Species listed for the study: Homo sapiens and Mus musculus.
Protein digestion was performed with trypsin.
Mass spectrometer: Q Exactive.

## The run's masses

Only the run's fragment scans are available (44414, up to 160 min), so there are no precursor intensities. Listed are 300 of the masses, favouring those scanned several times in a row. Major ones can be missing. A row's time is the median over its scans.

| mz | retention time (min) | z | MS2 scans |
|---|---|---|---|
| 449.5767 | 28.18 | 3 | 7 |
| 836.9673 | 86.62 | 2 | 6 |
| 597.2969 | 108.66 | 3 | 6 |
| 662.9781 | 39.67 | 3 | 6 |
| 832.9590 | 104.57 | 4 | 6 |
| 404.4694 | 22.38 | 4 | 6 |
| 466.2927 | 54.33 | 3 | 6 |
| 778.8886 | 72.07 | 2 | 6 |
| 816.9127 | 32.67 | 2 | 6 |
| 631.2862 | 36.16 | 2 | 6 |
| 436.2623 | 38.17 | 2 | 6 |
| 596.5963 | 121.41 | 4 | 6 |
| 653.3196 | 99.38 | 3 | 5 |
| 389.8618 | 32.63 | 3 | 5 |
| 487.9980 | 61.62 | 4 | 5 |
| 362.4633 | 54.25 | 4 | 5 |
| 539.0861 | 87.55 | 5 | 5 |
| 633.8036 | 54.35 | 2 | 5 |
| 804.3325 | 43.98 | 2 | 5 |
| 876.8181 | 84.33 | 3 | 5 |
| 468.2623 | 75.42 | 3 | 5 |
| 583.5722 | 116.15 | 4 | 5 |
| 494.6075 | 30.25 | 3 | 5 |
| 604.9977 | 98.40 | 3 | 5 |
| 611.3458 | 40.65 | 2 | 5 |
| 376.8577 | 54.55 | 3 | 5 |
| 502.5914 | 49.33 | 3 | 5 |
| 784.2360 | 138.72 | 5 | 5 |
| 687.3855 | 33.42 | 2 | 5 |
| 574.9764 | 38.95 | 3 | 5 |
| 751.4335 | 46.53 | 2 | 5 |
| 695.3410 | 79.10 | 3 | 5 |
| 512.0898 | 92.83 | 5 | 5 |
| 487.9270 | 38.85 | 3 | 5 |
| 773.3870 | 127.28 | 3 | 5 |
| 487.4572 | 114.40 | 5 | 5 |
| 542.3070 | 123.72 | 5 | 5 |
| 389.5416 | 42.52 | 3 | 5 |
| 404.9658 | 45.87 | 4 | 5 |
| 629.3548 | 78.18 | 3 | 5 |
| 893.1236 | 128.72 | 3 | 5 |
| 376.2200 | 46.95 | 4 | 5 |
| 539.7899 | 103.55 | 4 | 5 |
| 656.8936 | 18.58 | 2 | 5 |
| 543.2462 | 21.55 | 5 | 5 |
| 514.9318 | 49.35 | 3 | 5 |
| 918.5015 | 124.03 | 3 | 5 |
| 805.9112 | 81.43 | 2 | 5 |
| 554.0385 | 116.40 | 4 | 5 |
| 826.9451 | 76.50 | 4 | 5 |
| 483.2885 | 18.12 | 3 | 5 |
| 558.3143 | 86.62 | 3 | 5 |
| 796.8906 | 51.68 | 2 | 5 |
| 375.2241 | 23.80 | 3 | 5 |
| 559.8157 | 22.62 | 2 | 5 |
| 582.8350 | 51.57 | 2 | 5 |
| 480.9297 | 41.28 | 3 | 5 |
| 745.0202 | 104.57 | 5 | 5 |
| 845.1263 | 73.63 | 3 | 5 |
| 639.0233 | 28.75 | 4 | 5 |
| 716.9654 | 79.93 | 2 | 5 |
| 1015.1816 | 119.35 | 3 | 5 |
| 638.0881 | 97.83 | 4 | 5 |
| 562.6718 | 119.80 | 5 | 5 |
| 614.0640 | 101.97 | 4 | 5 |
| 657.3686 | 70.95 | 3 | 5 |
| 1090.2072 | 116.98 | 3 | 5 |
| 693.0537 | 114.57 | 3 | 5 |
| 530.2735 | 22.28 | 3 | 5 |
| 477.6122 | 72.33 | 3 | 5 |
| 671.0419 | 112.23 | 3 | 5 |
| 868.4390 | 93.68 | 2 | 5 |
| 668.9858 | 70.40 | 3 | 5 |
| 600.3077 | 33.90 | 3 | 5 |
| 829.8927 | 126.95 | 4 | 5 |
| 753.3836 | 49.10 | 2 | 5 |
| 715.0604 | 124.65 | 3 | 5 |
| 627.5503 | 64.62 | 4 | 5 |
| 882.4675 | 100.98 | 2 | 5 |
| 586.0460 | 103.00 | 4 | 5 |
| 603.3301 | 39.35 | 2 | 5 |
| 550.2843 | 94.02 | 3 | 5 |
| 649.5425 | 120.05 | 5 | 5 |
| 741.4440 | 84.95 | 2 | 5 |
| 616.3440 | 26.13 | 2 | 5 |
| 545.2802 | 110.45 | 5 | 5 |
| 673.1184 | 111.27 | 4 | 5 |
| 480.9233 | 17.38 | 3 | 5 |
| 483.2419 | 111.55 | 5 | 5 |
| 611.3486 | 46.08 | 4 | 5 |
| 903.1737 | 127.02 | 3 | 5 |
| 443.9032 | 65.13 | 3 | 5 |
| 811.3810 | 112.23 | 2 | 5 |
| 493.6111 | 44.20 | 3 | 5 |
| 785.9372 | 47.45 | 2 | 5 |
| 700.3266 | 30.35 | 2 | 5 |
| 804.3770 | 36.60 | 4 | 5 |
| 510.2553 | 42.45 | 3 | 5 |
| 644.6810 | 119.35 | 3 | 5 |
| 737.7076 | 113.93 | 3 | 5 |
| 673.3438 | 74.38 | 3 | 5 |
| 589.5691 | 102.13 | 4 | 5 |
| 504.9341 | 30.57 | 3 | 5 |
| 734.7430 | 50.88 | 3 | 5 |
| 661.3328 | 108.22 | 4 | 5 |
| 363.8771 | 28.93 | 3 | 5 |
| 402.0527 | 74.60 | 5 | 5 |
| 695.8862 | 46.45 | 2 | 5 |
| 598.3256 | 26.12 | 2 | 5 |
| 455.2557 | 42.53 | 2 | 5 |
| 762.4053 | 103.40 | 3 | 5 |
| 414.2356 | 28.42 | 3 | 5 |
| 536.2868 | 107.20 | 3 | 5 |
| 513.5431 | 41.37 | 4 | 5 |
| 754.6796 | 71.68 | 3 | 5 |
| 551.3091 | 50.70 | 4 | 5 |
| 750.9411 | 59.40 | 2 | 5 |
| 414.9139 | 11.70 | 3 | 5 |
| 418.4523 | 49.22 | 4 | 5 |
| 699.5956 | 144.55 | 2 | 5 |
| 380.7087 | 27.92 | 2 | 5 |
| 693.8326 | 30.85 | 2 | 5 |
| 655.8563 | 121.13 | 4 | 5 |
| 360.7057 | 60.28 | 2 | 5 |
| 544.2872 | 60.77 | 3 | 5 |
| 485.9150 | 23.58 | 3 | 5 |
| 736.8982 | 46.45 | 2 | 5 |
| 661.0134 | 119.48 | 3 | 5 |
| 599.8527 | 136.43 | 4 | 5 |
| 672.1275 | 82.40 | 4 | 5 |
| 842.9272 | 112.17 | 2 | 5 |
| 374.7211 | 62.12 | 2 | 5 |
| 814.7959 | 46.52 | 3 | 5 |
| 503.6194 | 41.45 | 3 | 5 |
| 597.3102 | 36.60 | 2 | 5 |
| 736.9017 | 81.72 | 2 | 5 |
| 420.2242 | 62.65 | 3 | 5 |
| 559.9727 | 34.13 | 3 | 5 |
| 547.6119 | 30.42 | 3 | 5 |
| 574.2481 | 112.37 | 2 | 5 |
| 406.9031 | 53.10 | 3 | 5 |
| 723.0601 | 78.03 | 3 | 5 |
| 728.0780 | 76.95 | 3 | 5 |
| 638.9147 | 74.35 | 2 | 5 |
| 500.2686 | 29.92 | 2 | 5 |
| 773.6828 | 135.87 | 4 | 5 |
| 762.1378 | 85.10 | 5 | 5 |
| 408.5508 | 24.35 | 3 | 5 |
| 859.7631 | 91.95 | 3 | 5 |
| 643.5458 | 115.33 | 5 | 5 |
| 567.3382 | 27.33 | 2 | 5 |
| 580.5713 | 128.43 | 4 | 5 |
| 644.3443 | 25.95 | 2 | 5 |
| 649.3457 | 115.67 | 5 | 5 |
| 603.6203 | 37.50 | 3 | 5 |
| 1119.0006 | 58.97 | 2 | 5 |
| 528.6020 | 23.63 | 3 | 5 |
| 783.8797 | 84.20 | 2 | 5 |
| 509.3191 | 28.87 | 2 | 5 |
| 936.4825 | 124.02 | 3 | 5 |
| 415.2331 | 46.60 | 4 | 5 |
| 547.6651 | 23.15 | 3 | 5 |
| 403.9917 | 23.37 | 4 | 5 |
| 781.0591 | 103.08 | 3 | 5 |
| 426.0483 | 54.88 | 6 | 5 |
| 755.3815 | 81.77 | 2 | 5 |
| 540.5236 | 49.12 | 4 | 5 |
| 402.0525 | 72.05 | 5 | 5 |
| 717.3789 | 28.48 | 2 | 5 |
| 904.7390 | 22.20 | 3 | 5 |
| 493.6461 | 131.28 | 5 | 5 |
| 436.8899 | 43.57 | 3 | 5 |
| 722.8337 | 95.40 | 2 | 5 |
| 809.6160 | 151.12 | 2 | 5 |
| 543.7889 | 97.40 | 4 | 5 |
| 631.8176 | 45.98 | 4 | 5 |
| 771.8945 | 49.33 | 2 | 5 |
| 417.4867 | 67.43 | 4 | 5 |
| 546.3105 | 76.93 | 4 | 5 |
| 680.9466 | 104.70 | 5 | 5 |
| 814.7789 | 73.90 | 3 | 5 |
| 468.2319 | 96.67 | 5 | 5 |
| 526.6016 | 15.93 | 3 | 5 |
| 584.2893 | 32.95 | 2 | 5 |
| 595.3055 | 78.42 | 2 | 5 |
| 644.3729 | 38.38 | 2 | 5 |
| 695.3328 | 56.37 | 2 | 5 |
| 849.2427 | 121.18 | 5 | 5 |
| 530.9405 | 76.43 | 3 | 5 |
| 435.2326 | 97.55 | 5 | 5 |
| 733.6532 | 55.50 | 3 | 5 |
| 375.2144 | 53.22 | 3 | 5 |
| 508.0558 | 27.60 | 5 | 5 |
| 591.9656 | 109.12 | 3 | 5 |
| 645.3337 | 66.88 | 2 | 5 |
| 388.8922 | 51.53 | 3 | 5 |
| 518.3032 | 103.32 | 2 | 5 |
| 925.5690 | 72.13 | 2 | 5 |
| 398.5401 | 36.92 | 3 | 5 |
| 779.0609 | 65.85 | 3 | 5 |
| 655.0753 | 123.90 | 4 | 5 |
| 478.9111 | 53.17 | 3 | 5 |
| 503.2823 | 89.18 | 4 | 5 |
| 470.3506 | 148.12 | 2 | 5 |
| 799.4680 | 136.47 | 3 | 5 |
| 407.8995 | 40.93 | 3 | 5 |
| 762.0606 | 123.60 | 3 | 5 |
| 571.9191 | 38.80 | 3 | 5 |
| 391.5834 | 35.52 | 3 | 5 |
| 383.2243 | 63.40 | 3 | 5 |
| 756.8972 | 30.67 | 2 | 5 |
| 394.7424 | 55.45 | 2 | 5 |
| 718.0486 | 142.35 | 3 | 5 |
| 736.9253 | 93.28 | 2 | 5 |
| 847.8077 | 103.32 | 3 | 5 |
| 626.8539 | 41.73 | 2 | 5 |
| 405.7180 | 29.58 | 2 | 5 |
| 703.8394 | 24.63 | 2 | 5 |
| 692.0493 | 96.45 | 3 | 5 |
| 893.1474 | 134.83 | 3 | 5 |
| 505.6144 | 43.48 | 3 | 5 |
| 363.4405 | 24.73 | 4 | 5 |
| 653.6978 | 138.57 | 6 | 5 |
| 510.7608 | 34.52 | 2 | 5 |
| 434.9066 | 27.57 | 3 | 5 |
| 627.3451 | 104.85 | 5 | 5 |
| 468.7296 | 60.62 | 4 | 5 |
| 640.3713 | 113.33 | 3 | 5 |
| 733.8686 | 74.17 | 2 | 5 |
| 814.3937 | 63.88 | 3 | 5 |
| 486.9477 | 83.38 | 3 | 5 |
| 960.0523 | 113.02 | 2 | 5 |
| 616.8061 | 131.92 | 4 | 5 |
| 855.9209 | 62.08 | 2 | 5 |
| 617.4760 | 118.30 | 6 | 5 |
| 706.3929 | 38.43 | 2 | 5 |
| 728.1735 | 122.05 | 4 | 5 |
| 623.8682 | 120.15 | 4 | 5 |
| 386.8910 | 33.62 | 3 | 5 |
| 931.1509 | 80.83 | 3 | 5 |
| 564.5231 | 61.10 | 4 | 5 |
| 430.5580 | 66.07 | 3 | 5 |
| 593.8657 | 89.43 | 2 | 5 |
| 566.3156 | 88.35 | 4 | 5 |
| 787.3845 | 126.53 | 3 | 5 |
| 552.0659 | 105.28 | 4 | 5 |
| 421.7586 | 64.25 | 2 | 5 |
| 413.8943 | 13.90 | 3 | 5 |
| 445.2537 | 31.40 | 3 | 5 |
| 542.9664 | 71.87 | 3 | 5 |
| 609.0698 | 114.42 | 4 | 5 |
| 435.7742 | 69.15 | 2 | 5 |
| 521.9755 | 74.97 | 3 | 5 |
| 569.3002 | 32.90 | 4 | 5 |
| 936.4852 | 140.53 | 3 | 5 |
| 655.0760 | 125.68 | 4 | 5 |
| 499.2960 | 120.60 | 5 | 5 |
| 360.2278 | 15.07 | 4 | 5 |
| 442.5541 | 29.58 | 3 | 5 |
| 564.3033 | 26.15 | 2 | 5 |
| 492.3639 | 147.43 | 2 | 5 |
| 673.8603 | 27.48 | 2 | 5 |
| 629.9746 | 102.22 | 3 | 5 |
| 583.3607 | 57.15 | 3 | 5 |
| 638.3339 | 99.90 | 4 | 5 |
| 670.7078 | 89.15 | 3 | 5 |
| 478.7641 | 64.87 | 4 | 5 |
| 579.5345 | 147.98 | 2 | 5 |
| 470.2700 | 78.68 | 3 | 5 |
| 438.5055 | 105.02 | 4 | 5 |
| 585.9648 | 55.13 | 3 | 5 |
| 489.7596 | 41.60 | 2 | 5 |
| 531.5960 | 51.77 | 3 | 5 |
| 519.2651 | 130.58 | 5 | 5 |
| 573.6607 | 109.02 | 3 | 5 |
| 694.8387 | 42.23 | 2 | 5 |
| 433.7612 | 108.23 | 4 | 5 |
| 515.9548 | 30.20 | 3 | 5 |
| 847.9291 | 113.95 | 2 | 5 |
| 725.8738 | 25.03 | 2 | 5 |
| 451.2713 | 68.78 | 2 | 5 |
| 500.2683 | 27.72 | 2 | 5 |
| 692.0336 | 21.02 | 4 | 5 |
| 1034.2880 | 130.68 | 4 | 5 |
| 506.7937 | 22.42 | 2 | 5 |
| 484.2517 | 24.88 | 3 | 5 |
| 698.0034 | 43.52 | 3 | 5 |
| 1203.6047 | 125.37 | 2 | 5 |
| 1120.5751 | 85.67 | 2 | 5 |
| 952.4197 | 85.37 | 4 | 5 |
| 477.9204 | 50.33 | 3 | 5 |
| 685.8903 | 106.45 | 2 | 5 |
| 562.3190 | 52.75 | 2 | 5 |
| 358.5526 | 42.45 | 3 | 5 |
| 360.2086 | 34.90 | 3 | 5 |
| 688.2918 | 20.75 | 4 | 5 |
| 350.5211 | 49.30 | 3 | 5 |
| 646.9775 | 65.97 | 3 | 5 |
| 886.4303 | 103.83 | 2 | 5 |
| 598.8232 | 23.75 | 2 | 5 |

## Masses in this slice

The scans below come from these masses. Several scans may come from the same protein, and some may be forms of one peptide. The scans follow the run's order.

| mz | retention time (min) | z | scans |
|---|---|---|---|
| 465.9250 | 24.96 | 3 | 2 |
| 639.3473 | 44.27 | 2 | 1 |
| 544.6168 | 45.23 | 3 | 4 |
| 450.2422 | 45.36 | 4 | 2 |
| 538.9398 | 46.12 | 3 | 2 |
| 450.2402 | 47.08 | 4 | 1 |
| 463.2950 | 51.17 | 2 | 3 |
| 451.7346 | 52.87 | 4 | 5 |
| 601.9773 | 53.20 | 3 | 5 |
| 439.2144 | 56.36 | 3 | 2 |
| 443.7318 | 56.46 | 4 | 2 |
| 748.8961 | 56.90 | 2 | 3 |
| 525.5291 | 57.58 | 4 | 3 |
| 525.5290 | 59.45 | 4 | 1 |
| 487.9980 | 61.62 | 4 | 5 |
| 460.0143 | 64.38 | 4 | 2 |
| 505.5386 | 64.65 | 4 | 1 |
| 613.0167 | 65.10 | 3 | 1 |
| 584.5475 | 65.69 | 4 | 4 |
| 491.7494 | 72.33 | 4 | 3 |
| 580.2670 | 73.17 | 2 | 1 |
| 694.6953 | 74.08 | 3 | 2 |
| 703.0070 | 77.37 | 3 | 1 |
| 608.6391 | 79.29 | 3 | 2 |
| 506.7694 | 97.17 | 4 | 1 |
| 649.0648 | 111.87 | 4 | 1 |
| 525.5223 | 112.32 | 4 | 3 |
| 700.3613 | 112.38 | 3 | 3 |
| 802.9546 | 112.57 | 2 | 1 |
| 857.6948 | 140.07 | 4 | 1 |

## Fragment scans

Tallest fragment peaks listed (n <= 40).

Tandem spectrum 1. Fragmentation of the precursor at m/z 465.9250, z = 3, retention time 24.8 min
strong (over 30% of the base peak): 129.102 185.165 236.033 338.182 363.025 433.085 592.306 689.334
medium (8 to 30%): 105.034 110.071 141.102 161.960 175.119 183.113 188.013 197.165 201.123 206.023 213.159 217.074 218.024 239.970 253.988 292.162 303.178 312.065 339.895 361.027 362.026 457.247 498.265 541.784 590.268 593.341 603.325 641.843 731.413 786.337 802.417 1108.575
First choice: IVTSTYKDGKGAR
How sure: 99%
Interpreted peaks:
* 175.119 = y(1)
* 303.178 = y(3)
* 603.325 = y(6)
* 731.413 = y(7)
* 498.265 = y(9)²⁺
* 541.784 = y(10)²⁺
* 592.306 = y(11)²⁺
* 641.843 = y(12)²⁺
* 213.159 = b(2)
* 185.165 = a(2)

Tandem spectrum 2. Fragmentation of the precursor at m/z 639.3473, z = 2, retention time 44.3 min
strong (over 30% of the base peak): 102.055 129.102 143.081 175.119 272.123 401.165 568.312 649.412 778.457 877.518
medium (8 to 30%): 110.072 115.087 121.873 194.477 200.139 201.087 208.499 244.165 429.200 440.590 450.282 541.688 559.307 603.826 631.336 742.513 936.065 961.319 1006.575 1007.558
First choice: AAEEVEAKFKR
How sure: 99%
Interpreted peaks:
* 175.119 = y(1)
* 450.282 = y(3)
* 649.412 = y(5)
* 778.457 = y(6)
* 877.518 = y(7)
* 1006.575 = y(8)
* 568.312 = y(9)²⁺
* 603.826 = y(10)²⁺
* 143.081 = b(2)
* 272.123 = b(3)
* 401.165 = b(4)
* 559.307 = y(9)-H2O²⁺
* 115.087 = a(2)
* 200.139 = internal AK
* 201.087 = internal AE
* 429.200 = internal AEEV
* 102.055 = immonium E

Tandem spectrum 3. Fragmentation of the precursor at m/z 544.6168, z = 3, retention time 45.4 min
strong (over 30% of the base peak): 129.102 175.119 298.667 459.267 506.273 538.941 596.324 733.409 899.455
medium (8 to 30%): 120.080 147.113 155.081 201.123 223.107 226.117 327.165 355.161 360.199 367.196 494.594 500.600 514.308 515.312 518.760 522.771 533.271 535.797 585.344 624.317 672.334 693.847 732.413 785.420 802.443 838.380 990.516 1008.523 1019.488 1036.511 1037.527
First choice: DIRGETLNHHVNAR
How sure: 99%
Interpreted peaks:
* 175.119 = y(1)
* 360.199 = y(3)
* 459.267 = y(4)
* 596.324 = y(5)
* 298.667 = y(5)²⁺
* 367.196 = y(6)²⁺
* 624.317 = y(11)²⁺
* 506.273 = y(13)³⁺
* 672.334 = b(6)
* 785.420 = b(7)
* 899.455 = b(8)
* 1036.511 = b(9)
* 518.760 = b(9)²⁺
* 693.847 = b(12)²⁺
* 522.771 = y(9)-NH3²⁺
* 1019.488 = b(9)-NH3
* 201.123 = a(2)
* 1008.523 = a(9)
* 538.941 = precursor-NH3³⁺

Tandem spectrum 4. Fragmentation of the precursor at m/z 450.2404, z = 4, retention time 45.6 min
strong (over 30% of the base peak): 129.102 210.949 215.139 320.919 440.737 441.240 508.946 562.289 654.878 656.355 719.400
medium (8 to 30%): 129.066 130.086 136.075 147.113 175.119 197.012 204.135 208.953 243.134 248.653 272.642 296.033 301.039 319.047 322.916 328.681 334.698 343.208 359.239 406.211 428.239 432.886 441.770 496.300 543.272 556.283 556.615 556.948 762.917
First choice: IC(+57.02)SEEERAKAKHLAR
How sure: 99%
Interpreted peaks:
* 175.119 = y(1)
* 359.239 = y(3)
* 496.300 = y(4)
* 248.653 = y(4)²⁺
* 654.878 = y(11)²⁺
* 719.400 = y(12)²⁺
* 762.917 = y(13)²⁺
* 508.946 = y(13)³⁺
* 562.289 = y(14)³⁺

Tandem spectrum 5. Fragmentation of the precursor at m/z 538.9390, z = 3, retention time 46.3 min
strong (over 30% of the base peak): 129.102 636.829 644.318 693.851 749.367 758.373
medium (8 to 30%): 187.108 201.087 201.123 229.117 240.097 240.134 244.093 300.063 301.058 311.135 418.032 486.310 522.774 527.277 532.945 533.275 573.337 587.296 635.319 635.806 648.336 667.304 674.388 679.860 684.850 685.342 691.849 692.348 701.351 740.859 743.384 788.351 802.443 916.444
First choice: not identified

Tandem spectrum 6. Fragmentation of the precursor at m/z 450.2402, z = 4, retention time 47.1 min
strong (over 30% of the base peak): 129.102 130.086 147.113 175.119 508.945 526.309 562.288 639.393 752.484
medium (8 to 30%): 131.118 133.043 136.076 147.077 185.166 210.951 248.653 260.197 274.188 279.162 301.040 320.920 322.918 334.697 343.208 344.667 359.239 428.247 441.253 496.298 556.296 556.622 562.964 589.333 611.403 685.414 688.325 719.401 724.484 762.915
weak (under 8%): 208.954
Same precursor as scan 4. The peaks in common include that scan's y(1), y(3), y(4), y(4)²⁺, y(12)²⁺, y(13)²⁺, y(13)³⁺ and y(14)³⁺.
First choice: IC(+57.02)SEEERAKAKHLAR
How sure: 90%
Interpreted peaks:
* 175.119 = y(1)
* 359.239 = y(3)
* 496.298 = y(4)
* 248.653 = y(4)²⁺
* 719.401 = y(12)²⁺
* 762.915 = y(13)²⁺
* 508.945 = y(13)³⁺
* 562.288 = y(14)³⁺
* 133.043 = immonium C(cam)

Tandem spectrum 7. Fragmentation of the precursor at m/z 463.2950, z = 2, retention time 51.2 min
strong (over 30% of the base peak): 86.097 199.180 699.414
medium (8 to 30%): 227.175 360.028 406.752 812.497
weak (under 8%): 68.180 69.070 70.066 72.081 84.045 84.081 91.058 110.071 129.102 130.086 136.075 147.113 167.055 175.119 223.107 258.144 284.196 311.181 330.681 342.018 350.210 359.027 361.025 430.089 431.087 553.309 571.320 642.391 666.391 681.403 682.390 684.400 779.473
First choice: ILGPRLEK
How sure: 98%
Interpreted peaks:
* 147.113 = y(1)
* 642.391 = y(5)
* 699.414 = y(6)
* 350.210 = y(6)²⁺
* 812.497 = y(7)
* 406.752 = y(7)²⁺
* 227.175 = b(2)
* 284.196 = b(3)
* 779.473 = b(7)
* 129.102 = y(1)-H2O
* 130.086 = y(1)-NH3
* 258.144 = y(2)-H2O
* 681.403 = y(6)-H2O
* 682.390 = y(6)-NH3
* 199.180 = a(2)
* 311.181 = internal GPR
* 70.066 = immonium P
* 84.045 = immonium E-H2O
* 84.081 = immonium K-NH3
* 86.097 = immonium L/I

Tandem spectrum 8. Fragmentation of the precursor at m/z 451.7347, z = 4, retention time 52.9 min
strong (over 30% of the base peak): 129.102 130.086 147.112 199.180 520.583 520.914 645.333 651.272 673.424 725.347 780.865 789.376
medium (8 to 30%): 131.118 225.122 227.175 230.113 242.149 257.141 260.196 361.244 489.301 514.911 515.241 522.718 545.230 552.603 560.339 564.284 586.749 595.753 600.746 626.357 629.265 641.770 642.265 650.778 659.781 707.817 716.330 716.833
First choice: ILQC(+57.02)YRENTHQTLK
How sure: 99%
Interpreted peaks:
* 147.112 = y(1)
* 260.196 = y(2)
* 361.244 = y(3)
* 489.301 = y(4)
* 626.357 = y(5)
* 645.333 = y(10)²⁺
* 725.347 = y(11)²⁺
* 789.376 = y(12)²⁺
* 564.284 = y(13)³⁺
* 227.175 = b(2)
* 129.102 = y(1)-H2O
* 130.086 = y(1)-NH3
* 716.833 = y(11)-NH3²⁺
* 780.865 = y(12)-NH3²⁺
* 199.180 = a(2)
* 230.113 = internal QT
* 242.149 = internal LQ

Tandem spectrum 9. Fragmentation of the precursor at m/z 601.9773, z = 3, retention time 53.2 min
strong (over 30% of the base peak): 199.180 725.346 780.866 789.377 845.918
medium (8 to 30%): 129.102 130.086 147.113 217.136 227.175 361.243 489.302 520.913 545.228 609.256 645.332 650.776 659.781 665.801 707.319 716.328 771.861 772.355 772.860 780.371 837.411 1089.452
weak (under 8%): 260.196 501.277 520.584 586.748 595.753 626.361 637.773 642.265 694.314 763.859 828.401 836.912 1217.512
Same neutral mass as scan 8, in a different charge state and at about the same time. Recurring here: that scan's y(1), y(2), y(3), y(4), y(5), y(10)²⁺, y(11)²⁺ and y(12)²⁺.
First choice: ILQC(+57.02)YRENTHQTLK
How sure: 99%
Interpreted peaks:
* 147.113 = y(1)
* 260.196 = y(2)
* 361.243 = y(3)
* 489.302 = y(4)
* 626.361 = y(5)
* 645.332 = y(10)²⁺
* 725.346 = y(11)²⁺
* 789.377 = y(12)²⁺
* 845.918 = y(13)²⁺
* 227.175 = b(2)
* 772.860 = b(12)²⁺
* 129.102 = y(1)-H2O
* 130.086 = y(1)-NH3
* 780.371 = y(12)-H2O²⁺
* 780.866 = y(12)-NH3²⁺
* 836.912 = y(13)-H2O²⁺
* 837.411 = y(13)-NH3²⁺
* 763.859 = b(12)-H2O²⁺
* 199.180 = a(2)

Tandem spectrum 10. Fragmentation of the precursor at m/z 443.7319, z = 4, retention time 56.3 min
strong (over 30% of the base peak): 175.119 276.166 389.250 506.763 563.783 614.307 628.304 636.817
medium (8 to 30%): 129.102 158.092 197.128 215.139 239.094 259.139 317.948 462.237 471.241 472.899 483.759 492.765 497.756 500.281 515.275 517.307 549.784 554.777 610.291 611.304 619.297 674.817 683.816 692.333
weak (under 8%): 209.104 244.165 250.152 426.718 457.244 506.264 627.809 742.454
First choice: ELDRERAAANEQLTR
How sure: 65%
Next best: DLERERAAANEQLTR [35%]
Interpreted peaks, taking the likeliest candidate:
* 175.119 = y(1)
* 276.166 = y(2)
* 389.250 = y(3)
* 517.307 = y(4)
* 471.241 = b(8)²⁺
* 506.763 = b(9)²⁺
* 563.783 = b(10)²⁺
* 628.304 = b(11)²⁺
* 692.333 = b(12)²⁺
* 158.092 = y(1)-NH3
* 259.139 = y(2)-NH3
* 500.281 = y(4)-NH3
* 250.152 = y(4)-H2O²⁺
* 426.718 = b(7)-H2O²⁺
* 462.237 = b(8)-H2O²⁺
* 497.756 = b(9)-H2O²⁺
* 554.777 = b(10)-H2O²⁺
* 619.297 = b(11)-H2O²⁺
* 683.816 = b(12)-NH3²⁺
* 215.139 = a(2)

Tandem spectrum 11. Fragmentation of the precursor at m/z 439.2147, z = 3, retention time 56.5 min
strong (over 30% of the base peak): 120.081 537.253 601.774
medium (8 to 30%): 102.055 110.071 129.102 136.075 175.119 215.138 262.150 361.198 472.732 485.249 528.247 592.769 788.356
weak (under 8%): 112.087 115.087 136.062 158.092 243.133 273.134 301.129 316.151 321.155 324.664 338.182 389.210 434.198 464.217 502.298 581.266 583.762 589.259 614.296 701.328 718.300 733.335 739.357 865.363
First choice: LEERSSEFYR
How sure: 99%
Interpreted peaks:
* 175.119 = y(1)
* 338.182 = y(2)
* 485.249 = y(3)
* 614.296 = y(4)
* 701.328 = y(5)
* 788.356 = y(6)
* 472.732 = y(7)²⁺
* 537.253 = y(8)²⁺
* 601.774 = y(9)²⁺
* 243.133 = b(2)
* 158.092 = y(1)-NH3
* 321.155 = y(2)-NH3
* 464.217 = y(7)-NH3²⁺
* 528.247 = y(8)-H2O²⁺
* 592.769 = y(9)-H2O²⁺
* 215.138 = a(2)
* 102.055 = immonium E
* 112.087 = immonium R-NH3
* 120.081 = immonium F
* 136.075 = immonium Y

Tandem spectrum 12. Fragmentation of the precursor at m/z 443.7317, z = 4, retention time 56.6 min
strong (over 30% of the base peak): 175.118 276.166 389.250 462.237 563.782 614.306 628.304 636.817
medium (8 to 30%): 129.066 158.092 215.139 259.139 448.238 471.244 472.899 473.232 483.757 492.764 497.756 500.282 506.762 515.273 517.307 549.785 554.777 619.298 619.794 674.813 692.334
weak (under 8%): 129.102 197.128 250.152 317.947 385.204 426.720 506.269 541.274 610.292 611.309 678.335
First choice: ELDRERAAANEQLTR
How sure: 65%
Next best: DLERERAAANEQLTR [35%]
Interpreted peaks, taking the likeliest candidate:
* 175.118 = y(1)
* 276.166 = y(2)
* 389.250 = y(3)
* 517.307 = y(4)
* 471.244 = b(8)²⁺
* 506.762 = b(9)²⁺
* 563.782 = b(10)²⁺
* 628.304 = b(11)²⁺
* 692.334 = b(12)²⁺
* 158.092 = y(1)-NH3
* 259.139 = y(2)-NH3
* 500.282 = y(4)-NH3
* 250.152 = y(4)-H2O²⁺
* 426.720 = b(7)-H2O²⁺
* 462.237 = b(8)-H2O²⁺
* 497.756 = b(9)-H2O²⁺
* 554.777 = b(10)-H2O²⁺
* 619.298 = b(11)-H2O²⁺
* 619.794 = b(11)-NH3²⁺
* 215.139 = a(2)

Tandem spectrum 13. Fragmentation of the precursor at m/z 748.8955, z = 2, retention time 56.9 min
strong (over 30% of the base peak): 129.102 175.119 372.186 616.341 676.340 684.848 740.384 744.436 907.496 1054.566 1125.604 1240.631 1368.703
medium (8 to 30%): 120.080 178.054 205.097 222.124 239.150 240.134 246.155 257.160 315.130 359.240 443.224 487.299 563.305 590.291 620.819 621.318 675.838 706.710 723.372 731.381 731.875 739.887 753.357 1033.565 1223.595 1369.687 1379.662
First choice: KQDAFYKEQLAR
How sure: 99%
Interpreted peaks:
* 175.119 = y(1)
* 246.155 = y(2)
* 359.240 = y(3)
* 487.299 = y(4)
* 616.341 = y(5)
* 744.436 = y(6)
* 907.496 = y(7)
* 1054.566 = y(8)
* 1125.604 = y(9)
* 563.305 = y(9)²⁺
* 1240.631 = y(10)
* 620.819 = y(10)²⁺
* 684.848 = y(11)²⁺
* 257.160 = b(2)
* 372.186 = b(3)
* 443.224 = b(4)
* 590.291 = b(5)
* 753.357 = b(6)
* 1223.595 = y(10)-NH3
* 675.838 = y(11)-H2O²⁺
* 676.340 = y(11)-NH3²⁺
* 239.150 = b(2)-H2O
* 240.134 = b(2)-NH3
* 739.887 = precursor-H2O²⁺
* 740.384 = precursor-NH3²⁺
* 315.130 = internal QDA
* 120.080 = immonium F

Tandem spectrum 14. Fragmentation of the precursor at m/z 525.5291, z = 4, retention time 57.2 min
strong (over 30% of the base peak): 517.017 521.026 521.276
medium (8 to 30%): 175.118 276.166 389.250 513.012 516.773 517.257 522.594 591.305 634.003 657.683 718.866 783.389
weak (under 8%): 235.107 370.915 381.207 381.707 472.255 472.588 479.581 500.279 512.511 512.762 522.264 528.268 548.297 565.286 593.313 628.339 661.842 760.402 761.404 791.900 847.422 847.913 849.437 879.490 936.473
First choice: QAKELDRERAAANEQLTR
How sure: 99%
Interpreted peaks:
* 175.118 = y(1)
* 276.166 = y(2)
* 389.250 = y(3)
* 760.402 = y(6)
* 472.255 = y(12)³⁺
* 548.297 = y(14)³⁺
* 591.305 = y(15)³⁺
* 634.003 = y(16)³⁺
* 657.683 = y(17)³⁺
* 791.900 = b(14)²⁺
* 528.268 = b(14)³⁺
* 500.279 = y(4)-NH3
* 628.339 = y(5)-H2O
* 661.842 = b(12)-NH3²⁺
* 718.866 = b(13)-NH3²⁺
* 783.389 = b(14)-NH3²⁺
* 847.422 = b(15)-NH3²⁺
* 521.026 = precursor-H2O⁴⁺
* 521.276 = precursor-NH3⁴⁺
* 472.588 = y(12)³⁺ 13C

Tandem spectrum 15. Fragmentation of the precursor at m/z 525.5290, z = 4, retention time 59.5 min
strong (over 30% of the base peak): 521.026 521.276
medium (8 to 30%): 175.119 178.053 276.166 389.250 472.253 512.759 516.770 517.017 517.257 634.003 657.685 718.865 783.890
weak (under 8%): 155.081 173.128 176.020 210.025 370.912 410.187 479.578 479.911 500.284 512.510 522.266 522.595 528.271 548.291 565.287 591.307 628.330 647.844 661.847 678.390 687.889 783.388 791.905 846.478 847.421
Same precursor as scan 14, but 2 min later. Shared peaks include scan 14's y(1), y(2), y(3), y(12)³⁺, y(14)³⁺, y(15)³⁺, y(16)³⁺ and y(17)³⁺.
First choice: QAKELDRERAAANEQLTR
How sure: 99%
Interpreted peaks:
* 175.119 = y(1)
* 276.166 = y(2)
* 389.250 = y(3)
* 472.253 = y(12)³⁺
* 548.291 = y(14)³⁺
* 591.307 = y(15)³⁺
* 634.003 = y(16)³⁺
* 657.685 = y(17)³⁺
* 791.905 = b(14)²⁺
* 528.271 = b(14)³⁺
* 500.284 = y(4)-NH3
* 661.847 = b(12)-NH3²⁺
* 718.865 = b(13)-NH3²⁺
* 783.388 = b(14)-NH3²⁺
* 847.421 = b(15)-NH3²⁺
* 521.026 = precursor-H2O⁴⁺
* 521.276 = precursor-NH3⁴⁺
* 783.890 = b(14)-NH3²⁺ 13C

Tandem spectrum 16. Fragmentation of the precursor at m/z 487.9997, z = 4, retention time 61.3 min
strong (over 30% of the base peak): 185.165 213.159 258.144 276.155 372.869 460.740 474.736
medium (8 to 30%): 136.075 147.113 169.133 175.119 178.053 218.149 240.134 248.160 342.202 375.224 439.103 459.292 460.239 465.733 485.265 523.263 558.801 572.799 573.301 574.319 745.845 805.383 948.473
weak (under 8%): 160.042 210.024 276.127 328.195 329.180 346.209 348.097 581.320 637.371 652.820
First choice: FKRYESHPVC(+57.02)ADLQAK
How sure: 99%
Interpreted peaks:
* 147.113 = y(1)
* 218.149 = y(2)
* 346.209 = y(3)
* 459.292 = y(4)
* 574.319 = y(5)
* 805.383 = y(7)
* 948.473 = b(7)
* 474.736 = b(7)²⁺
* 523.263 = b(8)²⁺
* 572.799 = b(9)²⁺
* 652.820 = b(10)²⁺
* 745.845 = b(12)²⁺
* 328.195 = y(3)-H2O
* 329.180 = y(3)-NH3
* 465.733 = b(7)-H2O²⁺
* 136.075 = immonium Y
* 573.301 = b(9)²⁺ 13C

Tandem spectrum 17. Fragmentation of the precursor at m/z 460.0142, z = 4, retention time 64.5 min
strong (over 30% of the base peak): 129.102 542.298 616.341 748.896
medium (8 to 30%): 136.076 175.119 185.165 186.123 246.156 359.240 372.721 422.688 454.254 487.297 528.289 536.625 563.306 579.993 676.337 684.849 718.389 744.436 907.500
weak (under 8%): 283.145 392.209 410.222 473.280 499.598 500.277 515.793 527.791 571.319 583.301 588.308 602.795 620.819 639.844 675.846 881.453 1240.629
Relative to scan 13, the neutral mass is about 340.25 Da heavier. The peaks in common include scan 13's y(4), y(5), y(6), y(7), y(9)²⁺, y(10), y(10)²⁺ and y(11)²⁺.
First choice: VLKKQDAFYKEQLAR
How sure: 99%
Interpreted peaks:
* 175.119 = y(1)
* 246.156 = y(2)
* 359.240 = y(3)
* 487.297 = y(4)
* 616.341 = y(5)
* 744.436 = y(6)
* 372.721 = y(6)²⁺
* 907.500 = y(7)
* 454.254 = y(7)²⁺
* 527.791 = y(8)²⁺
* 563.306 = y(9)²⁺
* 1240.629 = y(10)
* 620.819 = y(10)²⁺
* 684.849 = y(11)²⁺
* 748.896 = y(12)²⁺
* 499.598 = y(12)³⁺
* 542.298 = y(13)³⁺
* 579.993 = y(14)³⁺
* 675.846 = y(11)-H2O²⁺
* 676.337 = y(11)-NH3²⁺
* 185.165 = a(2)
* 136.076 = immonium Y

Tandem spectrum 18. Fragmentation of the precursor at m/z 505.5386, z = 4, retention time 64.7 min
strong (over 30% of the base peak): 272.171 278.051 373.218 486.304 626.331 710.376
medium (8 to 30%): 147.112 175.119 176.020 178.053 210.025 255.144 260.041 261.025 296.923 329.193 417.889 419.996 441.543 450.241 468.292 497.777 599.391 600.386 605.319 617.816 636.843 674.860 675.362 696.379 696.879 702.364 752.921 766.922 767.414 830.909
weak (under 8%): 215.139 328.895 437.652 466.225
First choice: NKDAVRRPQADPALLTPR selected as M+1
How sure: 90%
Interpreted peaks:
* 175.119 = y(1)
* 272.171 = y(2)
* 373.218 = y(3)
* 486.304 = y(4)
* 599.391 = y(5)
* 626.331 = b(11)²⁺
* 417.889 = b(11)³⁺
* 674.860 = b(12)²⁺
* 450.241 = b(12)³⁺
* 710.376 = b(13)²⁺
* 766.922 = b(14)²⁺
* 255.144 = y(2)-NH3
* 468.292 = y(4)-H2O
* 617.816 = b(11)-NH3²⁺
* 215.139 = internal LT
* 675.362 = b(12)²⁺ 13C

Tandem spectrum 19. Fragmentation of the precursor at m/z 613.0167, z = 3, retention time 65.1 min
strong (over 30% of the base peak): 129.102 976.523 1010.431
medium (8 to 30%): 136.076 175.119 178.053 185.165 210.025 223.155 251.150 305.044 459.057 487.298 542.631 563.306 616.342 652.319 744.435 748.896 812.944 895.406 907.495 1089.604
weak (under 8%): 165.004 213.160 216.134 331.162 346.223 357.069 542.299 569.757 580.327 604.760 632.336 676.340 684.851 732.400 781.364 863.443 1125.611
Same neutral mass as scan 17, at another charge. The peaks in common include scan 17's y(4), y(5), y(6), y(7), y(9)²⁺, y(11)²⁺, y(12)²⁺ and y(13)³⁺.
First choice: VLKKQDAFYKEQLAR
How sure: 99%
Interpreted peaks:
* 175.119 = y(1)
* 487.298 = y(4)
* 616.342 = y(5)
* 744.435 = y(6)
* 907.495 = y(7)
* 1125.611 = y(9)
* 563.306 = y(9)²⁺
* 684.851 = y(11)²⁺
* 748.896 = y(12)²⁺
* 812.944 = y(13)²⁺
* 542.299 = y(13)³⁺
* 213.160 = b(2)
* 676.340 = y(11)-NH3²⁺
* 185.165 = a(2)
* 136.076 = immonium Y
* 542.631 = y(13)³⁺ 13C

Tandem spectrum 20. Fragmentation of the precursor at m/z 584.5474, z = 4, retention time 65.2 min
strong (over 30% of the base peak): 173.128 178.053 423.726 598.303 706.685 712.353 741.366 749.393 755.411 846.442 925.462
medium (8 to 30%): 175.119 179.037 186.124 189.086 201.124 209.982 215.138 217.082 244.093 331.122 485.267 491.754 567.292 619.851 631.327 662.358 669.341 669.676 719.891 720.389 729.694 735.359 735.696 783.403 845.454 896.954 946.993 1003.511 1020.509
First choice: LSENVIDRMKESSPSGSKSQR
How sure: 99%
Interpreted peaks:
* 175.119 = y(1)
* 662.358 = y(6)
* 749.393 = y(7)
* 846.442 = y(8)
* 423.726 = y(8)²⁺
* 1020.509 = y(10)
* 896.954 = y(16)²⁺
* 598.303 = y(16)³⁺
* 631.327 = y(17)³⁺
* 1003.511 = y(18)²⁺
* 669.341 = y(18)³⁺
* 712.353 = y(19)³⁺
* 741.366 = y(20)³⁺
* 201.124 = b(2)
* 173.128 = a(2)
* 189.086 = internal SE-CO
* 217.082 = internal SE
* 244.093 = internal EN
* 669.676 = y(18)³⁺ 13C

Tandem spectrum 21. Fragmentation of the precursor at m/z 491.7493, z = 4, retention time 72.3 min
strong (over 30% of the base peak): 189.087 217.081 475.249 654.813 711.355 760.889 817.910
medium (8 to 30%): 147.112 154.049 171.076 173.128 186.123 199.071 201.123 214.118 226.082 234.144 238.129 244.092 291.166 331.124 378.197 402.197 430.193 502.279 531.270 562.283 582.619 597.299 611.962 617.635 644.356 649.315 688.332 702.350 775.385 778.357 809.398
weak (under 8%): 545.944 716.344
Compared with scan 20, the neutral mass is about 371.19 Da lighter. Recurring here: that scan's b(2). Shifted by that mass, divided by the ion's charge: that scan's y(6) to 291.166 (y(3) here), y(7) to 378.197 (y(4) here), y(8) to 475.249 (y(5) here), y(8)²⁺ to 238.129 (y(5)²⁺ here), y(10) to 649.315 (y(7) here).
First choice: LSENVIDRMKESSPSGSK
How sure: 99%
Interpreted peaks:
* 147.112 = y(1)
* 234.144 = y(2)
* 291.166 = y(3)
* 378.197 = y(4)
* 475.249 = y(5)
* 238.129 = y(5)²⁺
* 562.283 = y(6)
* 649.315 = y(7)
* 778.357 = y(8)
* 597.299 = y(11)²⁺
* 654.813 = y(12)²⁺
* 711.355 = y(13)²⁺
* 760.889 = y(14)²⁺
* 817.910 = y(15)²⁺
* 617.635 = y(17)³⁺
* 201.123 = b(2)
* 702.350 = y(13)-H2O²⁺
* 809.398 = y(15)-NH3²⁺
* 173.128 = a(2)
* 186.123 = internal NV-CO
* 189.087 = internal SE-CO
* 199.071 = internal SE-H2O
* 214.118 = internal NV
* 217.081 = internal SE
* 226.082 = internal EN-H2O
* 244.092 = internal EN
* 331.124 = internal SEN
* 430.193 = internal SENV
* 531.270 = internal DRMK

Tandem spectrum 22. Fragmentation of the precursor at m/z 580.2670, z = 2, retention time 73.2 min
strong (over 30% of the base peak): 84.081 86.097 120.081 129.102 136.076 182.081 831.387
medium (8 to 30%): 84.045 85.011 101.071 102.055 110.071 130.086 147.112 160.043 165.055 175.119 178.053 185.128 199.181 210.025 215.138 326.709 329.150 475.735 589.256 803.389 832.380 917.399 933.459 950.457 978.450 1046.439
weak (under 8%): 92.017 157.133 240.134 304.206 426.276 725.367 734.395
First choice: LEERSSEFY
How sure: 98%
Interpreted peaks:
* 182.081 = y(1)
* 329.150 = y(2)
* 917.399 = y(7)
* 1046.439 = y(8)
* 831.387 = b(7)
* 978.450 = b(8)
* 215.138 = a(2)
* 803.389 = a(7)
* 950.457 = a(8)
* 84.045 = immonium E-H2O
* 86.097 = immonium L/I
* 102.055 = immonium E
* 120.081 = immonium F
* 136.076 = immonium Y

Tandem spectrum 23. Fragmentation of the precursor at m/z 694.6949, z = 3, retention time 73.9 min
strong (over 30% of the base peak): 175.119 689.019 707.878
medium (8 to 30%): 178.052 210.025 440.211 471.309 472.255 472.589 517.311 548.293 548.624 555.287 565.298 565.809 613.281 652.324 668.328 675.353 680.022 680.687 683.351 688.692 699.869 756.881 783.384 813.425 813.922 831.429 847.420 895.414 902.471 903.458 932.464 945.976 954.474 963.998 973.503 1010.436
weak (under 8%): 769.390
First choice: (-17.03)-QAKELDRERAAANEQLTR
How sure: 99%
Interpreted peaks:
* 175.119 = y(1)
* 517.311 = y(4)
* 831.429 = y(7)
* 902.471 = y(8)
* 973.503 = y(9)
* 565.298 = y(10)²⁺
* 707.878 = y(12)²⁺
* 440.211 = b(4)
* 668.328 = b(6)
* 555.287 = b(9)²⁺
* 783.384 = b(14)²⁺
* 847.420 = b(15)²⁺
* 954.474 = b(17)²⁺
* 813.425 = y(7)-H2O
* 756.881 = y(13)-NH3²⁺
* 945.976 = b(17)-NH3²⁺
* 688.692 = precursor-H2O³⁺
* 689.019 = precursor-NH3³⁺

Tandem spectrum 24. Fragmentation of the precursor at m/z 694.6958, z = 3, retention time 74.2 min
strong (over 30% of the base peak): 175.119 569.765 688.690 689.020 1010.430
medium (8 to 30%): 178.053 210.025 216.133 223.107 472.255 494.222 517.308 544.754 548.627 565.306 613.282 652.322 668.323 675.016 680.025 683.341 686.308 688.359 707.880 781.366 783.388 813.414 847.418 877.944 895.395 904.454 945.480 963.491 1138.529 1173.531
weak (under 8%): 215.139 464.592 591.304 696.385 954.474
The same precursor as scan 23 and at about the same time. Recurring here: that scan's b(6), b(14)²⁺, b(15)²⁺, b(17)²⁺, y(1), y(4), y(10)²⁺ and y(12)²⁺.
First choice: (-17.03)-QAKELDRERAAANEQLTR
How sure: 90%
Interpreted peaks:
* 175.119 = y(1)
* 517.308 = y(4)
* 565.306 = y(10)²⁺
* 707.880 = y(12)²⁺
* 591.304 = y(15)³⁺
* 668.323 = b(6)
* 783.388 = b(14)²⁺
* 847.418 = b(15)²⁺
* 954.474 = b(17)²⁺
* 813.414 = y(7)-H2O
* 877.944 = y(15)-NH3²⁺
* 945.480 = b(17)-H2O²⁺
* 688.690 = precursor-H2O³⁺
* 689.020 = precursor-NH3³⁺
* 215.139 = internal LT

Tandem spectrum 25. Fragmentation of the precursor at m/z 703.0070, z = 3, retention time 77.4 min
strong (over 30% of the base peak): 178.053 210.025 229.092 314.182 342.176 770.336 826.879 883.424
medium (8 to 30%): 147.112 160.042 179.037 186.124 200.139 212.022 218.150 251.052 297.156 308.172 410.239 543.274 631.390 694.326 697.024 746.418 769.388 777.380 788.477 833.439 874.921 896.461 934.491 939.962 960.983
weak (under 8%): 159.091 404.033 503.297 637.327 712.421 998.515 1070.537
First choice: GGNIILAC(+57.02)RDMEKC(+57.02)EAAAK
How sure: 90%
Interpreted peaks:
* 147.112 = y(1)
* 218.150 = y(2)
* 770.336 = y(13)²⁺
* 826.879 = y(14)²⁺
* 883.424 = y(15)²⁺
* 939.962 = y(16)²⁺
* 229.092 = b(3)
* 342.176 = b(4)
* 1070.537 = b(10)
* 200.139 = y(2)-H2O
* 314.182 = a(4)

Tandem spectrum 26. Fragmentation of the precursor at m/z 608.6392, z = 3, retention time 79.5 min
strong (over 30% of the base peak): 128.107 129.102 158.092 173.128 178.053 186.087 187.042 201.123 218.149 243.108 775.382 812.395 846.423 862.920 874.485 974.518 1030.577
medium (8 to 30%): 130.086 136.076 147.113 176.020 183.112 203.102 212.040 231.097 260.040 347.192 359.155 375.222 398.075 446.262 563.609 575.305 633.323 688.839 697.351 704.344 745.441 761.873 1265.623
First choice: VTTEQYQKAAEEVEAK
How sure: 99%
Interpreted peaks:
* 147.113 = y(1)
* 218.149 = y(2)
* 347.192 = y(3)
* 446.262 = y(4)
* 575.305 = y(5)
* 704.344 = y(6)
* 775.382 = y(7)
* 846.423 = y(8)
* 974.518 = y(9)
* 1265.623 = y(11)
* 633.323 = y(11)²⁺
* 697.351 = y(12)²⁺
* 761.873 = y(13)²⁺
* 812.395 = y(14)²⁺
* 862.920 = y(15)²⁺
* 201.123 = b(2)
* 129.102 = y(1)-H2O
* 130.086 = y(1)-NH3
* 688.839 = y(12)-NH3²⁺
* 183.112 = b(2)-H2O
* 173.128 = a(2)
* 203.102 = internal TT
* 231.097 = internal TE
* 359.155 = internal TEQ
* 136.076 = immonium Y

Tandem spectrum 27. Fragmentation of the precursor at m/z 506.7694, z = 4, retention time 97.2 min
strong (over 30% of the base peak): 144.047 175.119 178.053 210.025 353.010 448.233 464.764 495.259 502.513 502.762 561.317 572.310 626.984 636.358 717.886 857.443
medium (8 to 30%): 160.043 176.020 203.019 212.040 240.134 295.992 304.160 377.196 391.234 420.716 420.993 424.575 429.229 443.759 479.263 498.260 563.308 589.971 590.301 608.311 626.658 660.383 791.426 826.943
Relative to scan 13, this peptide measures about 527.27 Da heavier. Recurring here: scan 13's b(5) and y(1). Shifted by that mass, divided by the ion's charge: scan 13's y(9)²⁺ to 826.943 (y(13)²⁺ here).
First choice: KQDAFYKEQLARLEER
How sure: 99%
Interpreted peaks:
* 175.119 = y(1)
* 304.160 = y(2)
* 443.759 = y(7)²⁺
* 572.310 = y(9)²⁺
* 636.358 = y(10)²⁺
* 424.575 = y(10)³⁺
* 717.886 = y(11)²⁺
* 791.426 = y(12)²⁺
* 826.943 = y(13)²⁺
* 589.971 = y(14)³⁺
* 590.301 = b(5)
* 563.308 = y(9)-H2O²⁺
* 240.134 = b(2)-NH3
* 502.513 = precursor-NH3⁴⁺
* 502.762 = precursor-NH3⁴⁺ 13C

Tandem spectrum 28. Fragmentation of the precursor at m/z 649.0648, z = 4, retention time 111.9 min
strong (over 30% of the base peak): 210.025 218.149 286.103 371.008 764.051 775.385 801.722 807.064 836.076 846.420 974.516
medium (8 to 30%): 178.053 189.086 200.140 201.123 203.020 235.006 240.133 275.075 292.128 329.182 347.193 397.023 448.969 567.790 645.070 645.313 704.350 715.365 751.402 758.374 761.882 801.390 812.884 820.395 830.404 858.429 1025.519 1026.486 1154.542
Compared with scan 26, this peptide measures about 769.33 Da heavier. The peaks in common include scan 26's y(2), y(3), y(6), y(7), y(8) and y(9).
First choice: SSEFYRVTTEQYQKAAEEVEAK
How sure: 90%
Interpreted peaks:
* 218.149 = y(2)
* 347.193 = y(3)
* 704.350 = y(6)
* 775.385 = y(7)
* 846.420 = y(8)
* 974.516 = y(9)
* 764.051 = y(19)³⁺
* 807.064 = y(20)³⁺
* 836.076 = y(21)³⁺
* 200.140 = y(2)-H2O
* 201.123 = y(2)-NH3
* 329.182 = y(3)-H2O
* 286.103 = b(3)-H2O
* 292.128 = internal QY

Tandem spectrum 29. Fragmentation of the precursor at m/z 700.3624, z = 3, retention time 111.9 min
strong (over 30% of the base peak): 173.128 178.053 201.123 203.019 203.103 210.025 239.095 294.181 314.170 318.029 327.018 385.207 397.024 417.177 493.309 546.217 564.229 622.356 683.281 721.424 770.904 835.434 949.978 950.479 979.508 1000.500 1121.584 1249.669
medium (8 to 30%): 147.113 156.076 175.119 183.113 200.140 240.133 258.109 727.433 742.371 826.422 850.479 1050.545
Compared with scan 26, this peptide measures about 275.17 Da heavier. Recurring here: that scan's b(2) and y(1). Shifted by that mass: that scan's y(2) to 493.309 (y(4) here), y(3) to 622.356 (y(5) here), y(4) to 721.424 (y(6) here), y(6) to 979.508 (y(8) here), y(7) to 1050.545 (y(9) here).
First choice: VTTEQYQKAAEEVEAKFK
How sure: 99%
Interpreted peaks:
* 147.113 = y(1)
* 294.181 = y(2)
* 493.309 = y(4)
* 622.356 = y(5)
* 721.424 = y(6)
* 979.508 = y(8)
* 1050.545 = y(9)
* 1121.584 = y(10)
* 1249.669 = y(11)
* 770.904 = y(13)²⁺
* 949.978 = y(16)²⁺
* 1000.500 = y(17)²⁺
* 201.123 = b(2)
* 826.422 = y(14)-NH3²⁺
* 183.113 = b(2)-H2O
* 173.128 = a(2)
* 950.479 = y(16)²⁺ 13C

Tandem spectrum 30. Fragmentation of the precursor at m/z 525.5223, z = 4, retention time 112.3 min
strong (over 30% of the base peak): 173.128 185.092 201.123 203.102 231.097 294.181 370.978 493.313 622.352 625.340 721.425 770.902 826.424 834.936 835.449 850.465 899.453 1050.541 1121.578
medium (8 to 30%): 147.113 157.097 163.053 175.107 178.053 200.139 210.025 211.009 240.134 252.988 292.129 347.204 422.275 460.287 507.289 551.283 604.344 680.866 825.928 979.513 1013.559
Same neutral mass as scan 29, in a different charge state and at about the same time. Shared peaks include scan 29's y(2), y(4), y(5), y(6), y(8), y(9), y(10) and y(13)²⁺.
First choice: VTTEQYQKAAEEVEAKFK
How sure: 99%
Interpreted peaks:
* 147.113 = y(1)
* 294.181 = y(2)
* 422.275 = y(3)
* 493.313 = y(4)
* 622.352 = y(5)
* 721.425 = y(6)
* 850.465 = y(7)
* 979.513 = y(8)
* 1050.541 = y(9)
* 1121.578 = y(10)
* 625.340 = y(11)²⁺
* 770.902 = y(13)²⁺
* 834.936 = y(14)²⁺
* 899.453 = y(15)²⁺
* 201.123 = b(2)
* 604.344 = y(5)-H2O
* 825.928 = y(14)-H2O²⁺
* 826.424 = y(14)-NH3²⁺
* 173.128 = a(2)
* 175.107 = internal TT-CO
* 185.092 = internal TT-H2O
* 200.139 = internal KA
* 203.102 = internal TT
* 231.097 = internal TE
* 292.129 = internal QY
* 347.204 = internal AKF

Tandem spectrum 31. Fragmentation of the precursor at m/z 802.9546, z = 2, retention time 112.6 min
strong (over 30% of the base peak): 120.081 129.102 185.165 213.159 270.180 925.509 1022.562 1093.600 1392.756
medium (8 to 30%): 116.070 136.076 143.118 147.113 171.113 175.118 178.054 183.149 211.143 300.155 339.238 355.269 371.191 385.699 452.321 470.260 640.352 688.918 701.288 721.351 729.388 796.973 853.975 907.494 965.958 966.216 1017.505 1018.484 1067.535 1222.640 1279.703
First choice: LVGLEAPSVREQPLP
How sure: 99%
Interpreted peaks:
* 116.070 = y(1)
* 925.509 = y(8)
* 1022.562 = y(9)
* 1093.600 = y(10)
* 1222.640 = y(11)
* 1392.756 = y(13)
* 213.159 = b(2)
* 270.180 = b(3)
* 1279.703 = b(12)
* 640.352 = b(12)²⁺
* 211.143 = y(2)-H2O
* 907.494 = y(8)-H2O
* 185.165 = a(2)
* 143.118 = internal GL-CO
* 171.113 = internal GL
* 300.155 = internal GLE
* 371.191 = internal GLEA

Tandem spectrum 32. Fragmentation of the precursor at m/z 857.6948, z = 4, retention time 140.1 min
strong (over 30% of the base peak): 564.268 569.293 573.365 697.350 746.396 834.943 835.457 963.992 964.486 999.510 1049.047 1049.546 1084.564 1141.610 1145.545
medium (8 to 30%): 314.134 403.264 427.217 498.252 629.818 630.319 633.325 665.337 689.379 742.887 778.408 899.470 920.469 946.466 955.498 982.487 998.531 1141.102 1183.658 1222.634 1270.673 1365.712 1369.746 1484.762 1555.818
First choice: SPELAAQPSTYLAVAEELADVSGKYFDGLKQK selected as M+2
How sure: 98%
Interpreted peaks:
* 403.264 = y(3)
* 573.365 = y(5)
* 835.457 = y(7)
* 998.531 = y(8)
* 1183.658 = y(10)
* 1270.673 = y(11)
* 1369.746 = y(12)
* 1484.762 = y(13)
* 742.887 = y(13)²⁺
* 1555.818 = y(14)
* 778.408 = y(14)²⁺
* 834.943 = y(15)²⁺
* 899.470 = y(16)²⁺
* 963.992 = y(17)²⁺
* 999.510 = y(18)²⁺
* 1049.047 = y(19)²⁺
* 1084.564 = y(20)²⁺
* 1141.102 = y(21)²⁺
* 1222.634 = y(22)²⁺
* 314.134 = b(3)
* 427.217 = b(4)
* 498.252 = b(5)
* 569.293 = b(6)
* 697.350 = b(7)
* 982.487 = b(10)
* 1145.545 = b(11)
* 964.486 = b(10)-H2O
* 633.325 = internal PSTYLA
* 1049.546 = y(19)²⁺ 13C
* 1141.610 = y(21)²⁺ 13C

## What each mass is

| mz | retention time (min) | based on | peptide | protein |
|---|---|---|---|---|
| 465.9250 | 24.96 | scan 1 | IVTSTYKDGKGAR | CTSZ |
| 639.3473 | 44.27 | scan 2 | AAEEVEAKFKR | CHCHD3 |
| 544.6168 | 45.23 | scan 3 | DIRGETLNHHVNAR | RDH13 |
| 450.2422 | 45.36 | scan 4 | IC(+57.02)SEEERAKAKHLAR | CHCHD3 |
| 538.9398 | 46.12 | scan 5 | unassigned | - |
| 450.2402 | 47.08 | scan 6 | IC(+57.02)SEEERAKAKHLAR | CHCHD3 |
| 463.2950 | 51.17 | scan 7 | ILGPRLEK | TXN2 |
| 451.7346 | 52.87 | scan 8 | ILQC(+57.02)YRENTHQTLK | CHCHD3 |
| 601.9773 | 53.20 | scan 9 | ILQC(+57.02)YRENTHQTLK | CHCHD3 |
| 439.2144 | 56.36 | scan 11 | LEERSSEFYR | CHCHD3 |
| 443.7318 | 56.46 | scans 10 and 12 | ELDRERAAANEQLTR (uncertain) | CHCHD3, if the peptide is right |
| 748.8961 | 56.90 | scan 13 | KQDAFYKEQLAR | CHCHD3 |
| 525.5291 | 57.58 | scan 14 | QAKELDRERAAANEQLTR | CHCHD3 |
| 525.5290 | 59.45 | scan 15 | QAKELDRERAAANEQLTR | CHCHD3 |
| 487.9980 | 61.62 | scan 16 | FKRYESHPVC(+57.02)ADLQAK | CHCHD3 |
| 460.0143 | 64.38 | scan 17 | VLKKQDAFYKEQLAR | CHCHD3 |
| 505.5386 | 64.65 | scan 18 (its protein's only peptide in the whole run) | NKDAVRRPQADPALLTPR selected as M+1 | MTIF2 (rests on one peptide) |
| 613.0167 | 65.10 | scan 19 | VLKKQDAFYKEQLAR | CHCHD3 |
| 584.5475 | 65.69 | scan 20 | LSENVIDRMKESSPSGSKSQR | CHCHD3 |
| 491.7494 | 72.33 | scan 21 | LSENVIDRMKESSPSGSK | CHCHD3 |
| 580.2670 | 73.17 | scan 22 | LEERSSEFY | CHCHD3 |
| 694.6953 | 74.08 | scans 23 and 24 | (-17.03)-QAKELDRERAAANEQLTR | CHCHD3 |
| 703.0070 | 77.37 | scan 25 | GGNIILAC(+57.02)RDMEKC(+57.02)EAAAK | RDH13 |
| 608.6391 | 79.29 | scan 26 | VTTEQYQKAAEEVEAK | CHCHD3 |
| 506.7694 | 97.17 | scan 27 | KQDAFYKEQLARLEER | CHCHD3 |
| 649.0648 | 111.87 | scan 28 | SSEFYRVTTEQYQKAAEEVEAK | CHCHD3 |
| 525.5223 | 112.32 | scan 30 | VTTEQYQKAAEEVEAKFK | CHCHD3 |
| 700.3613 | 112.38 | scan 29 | VTTEQYQKAAEEVEAKFK | CHCHD3 |
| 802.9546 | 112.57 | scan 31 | LVGLEAPSVREQPLP | RDH13 |
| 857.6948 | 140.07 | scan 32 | SPELAAQPSTYLAVAEELADVSGKYFDGLKQK selected as M+2 | RDH13 |

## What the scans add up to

- Scans 2, 4, 6, 8, 9, 11, 13, 14, 15, 16, 17, 19, 20, 21, 22, 23, 24, 26, 27, 28, 29 and 30: 15 peptides of MICOS complex subunit MIC19 (CHCHD3, Q9NX63). These scans cover residues 28-48, 87-104, 111-125 and 133-203 of its 227 residues. Scans 10 and 12 may belong here too.
- Scans 3, 25, 31 and 32: 4 peptides of Retinol dehydrogenase 13 (RDH13, Q8NBN7). These scans cover residues 62-94, 263-294 and 316-330 of its 331 residues.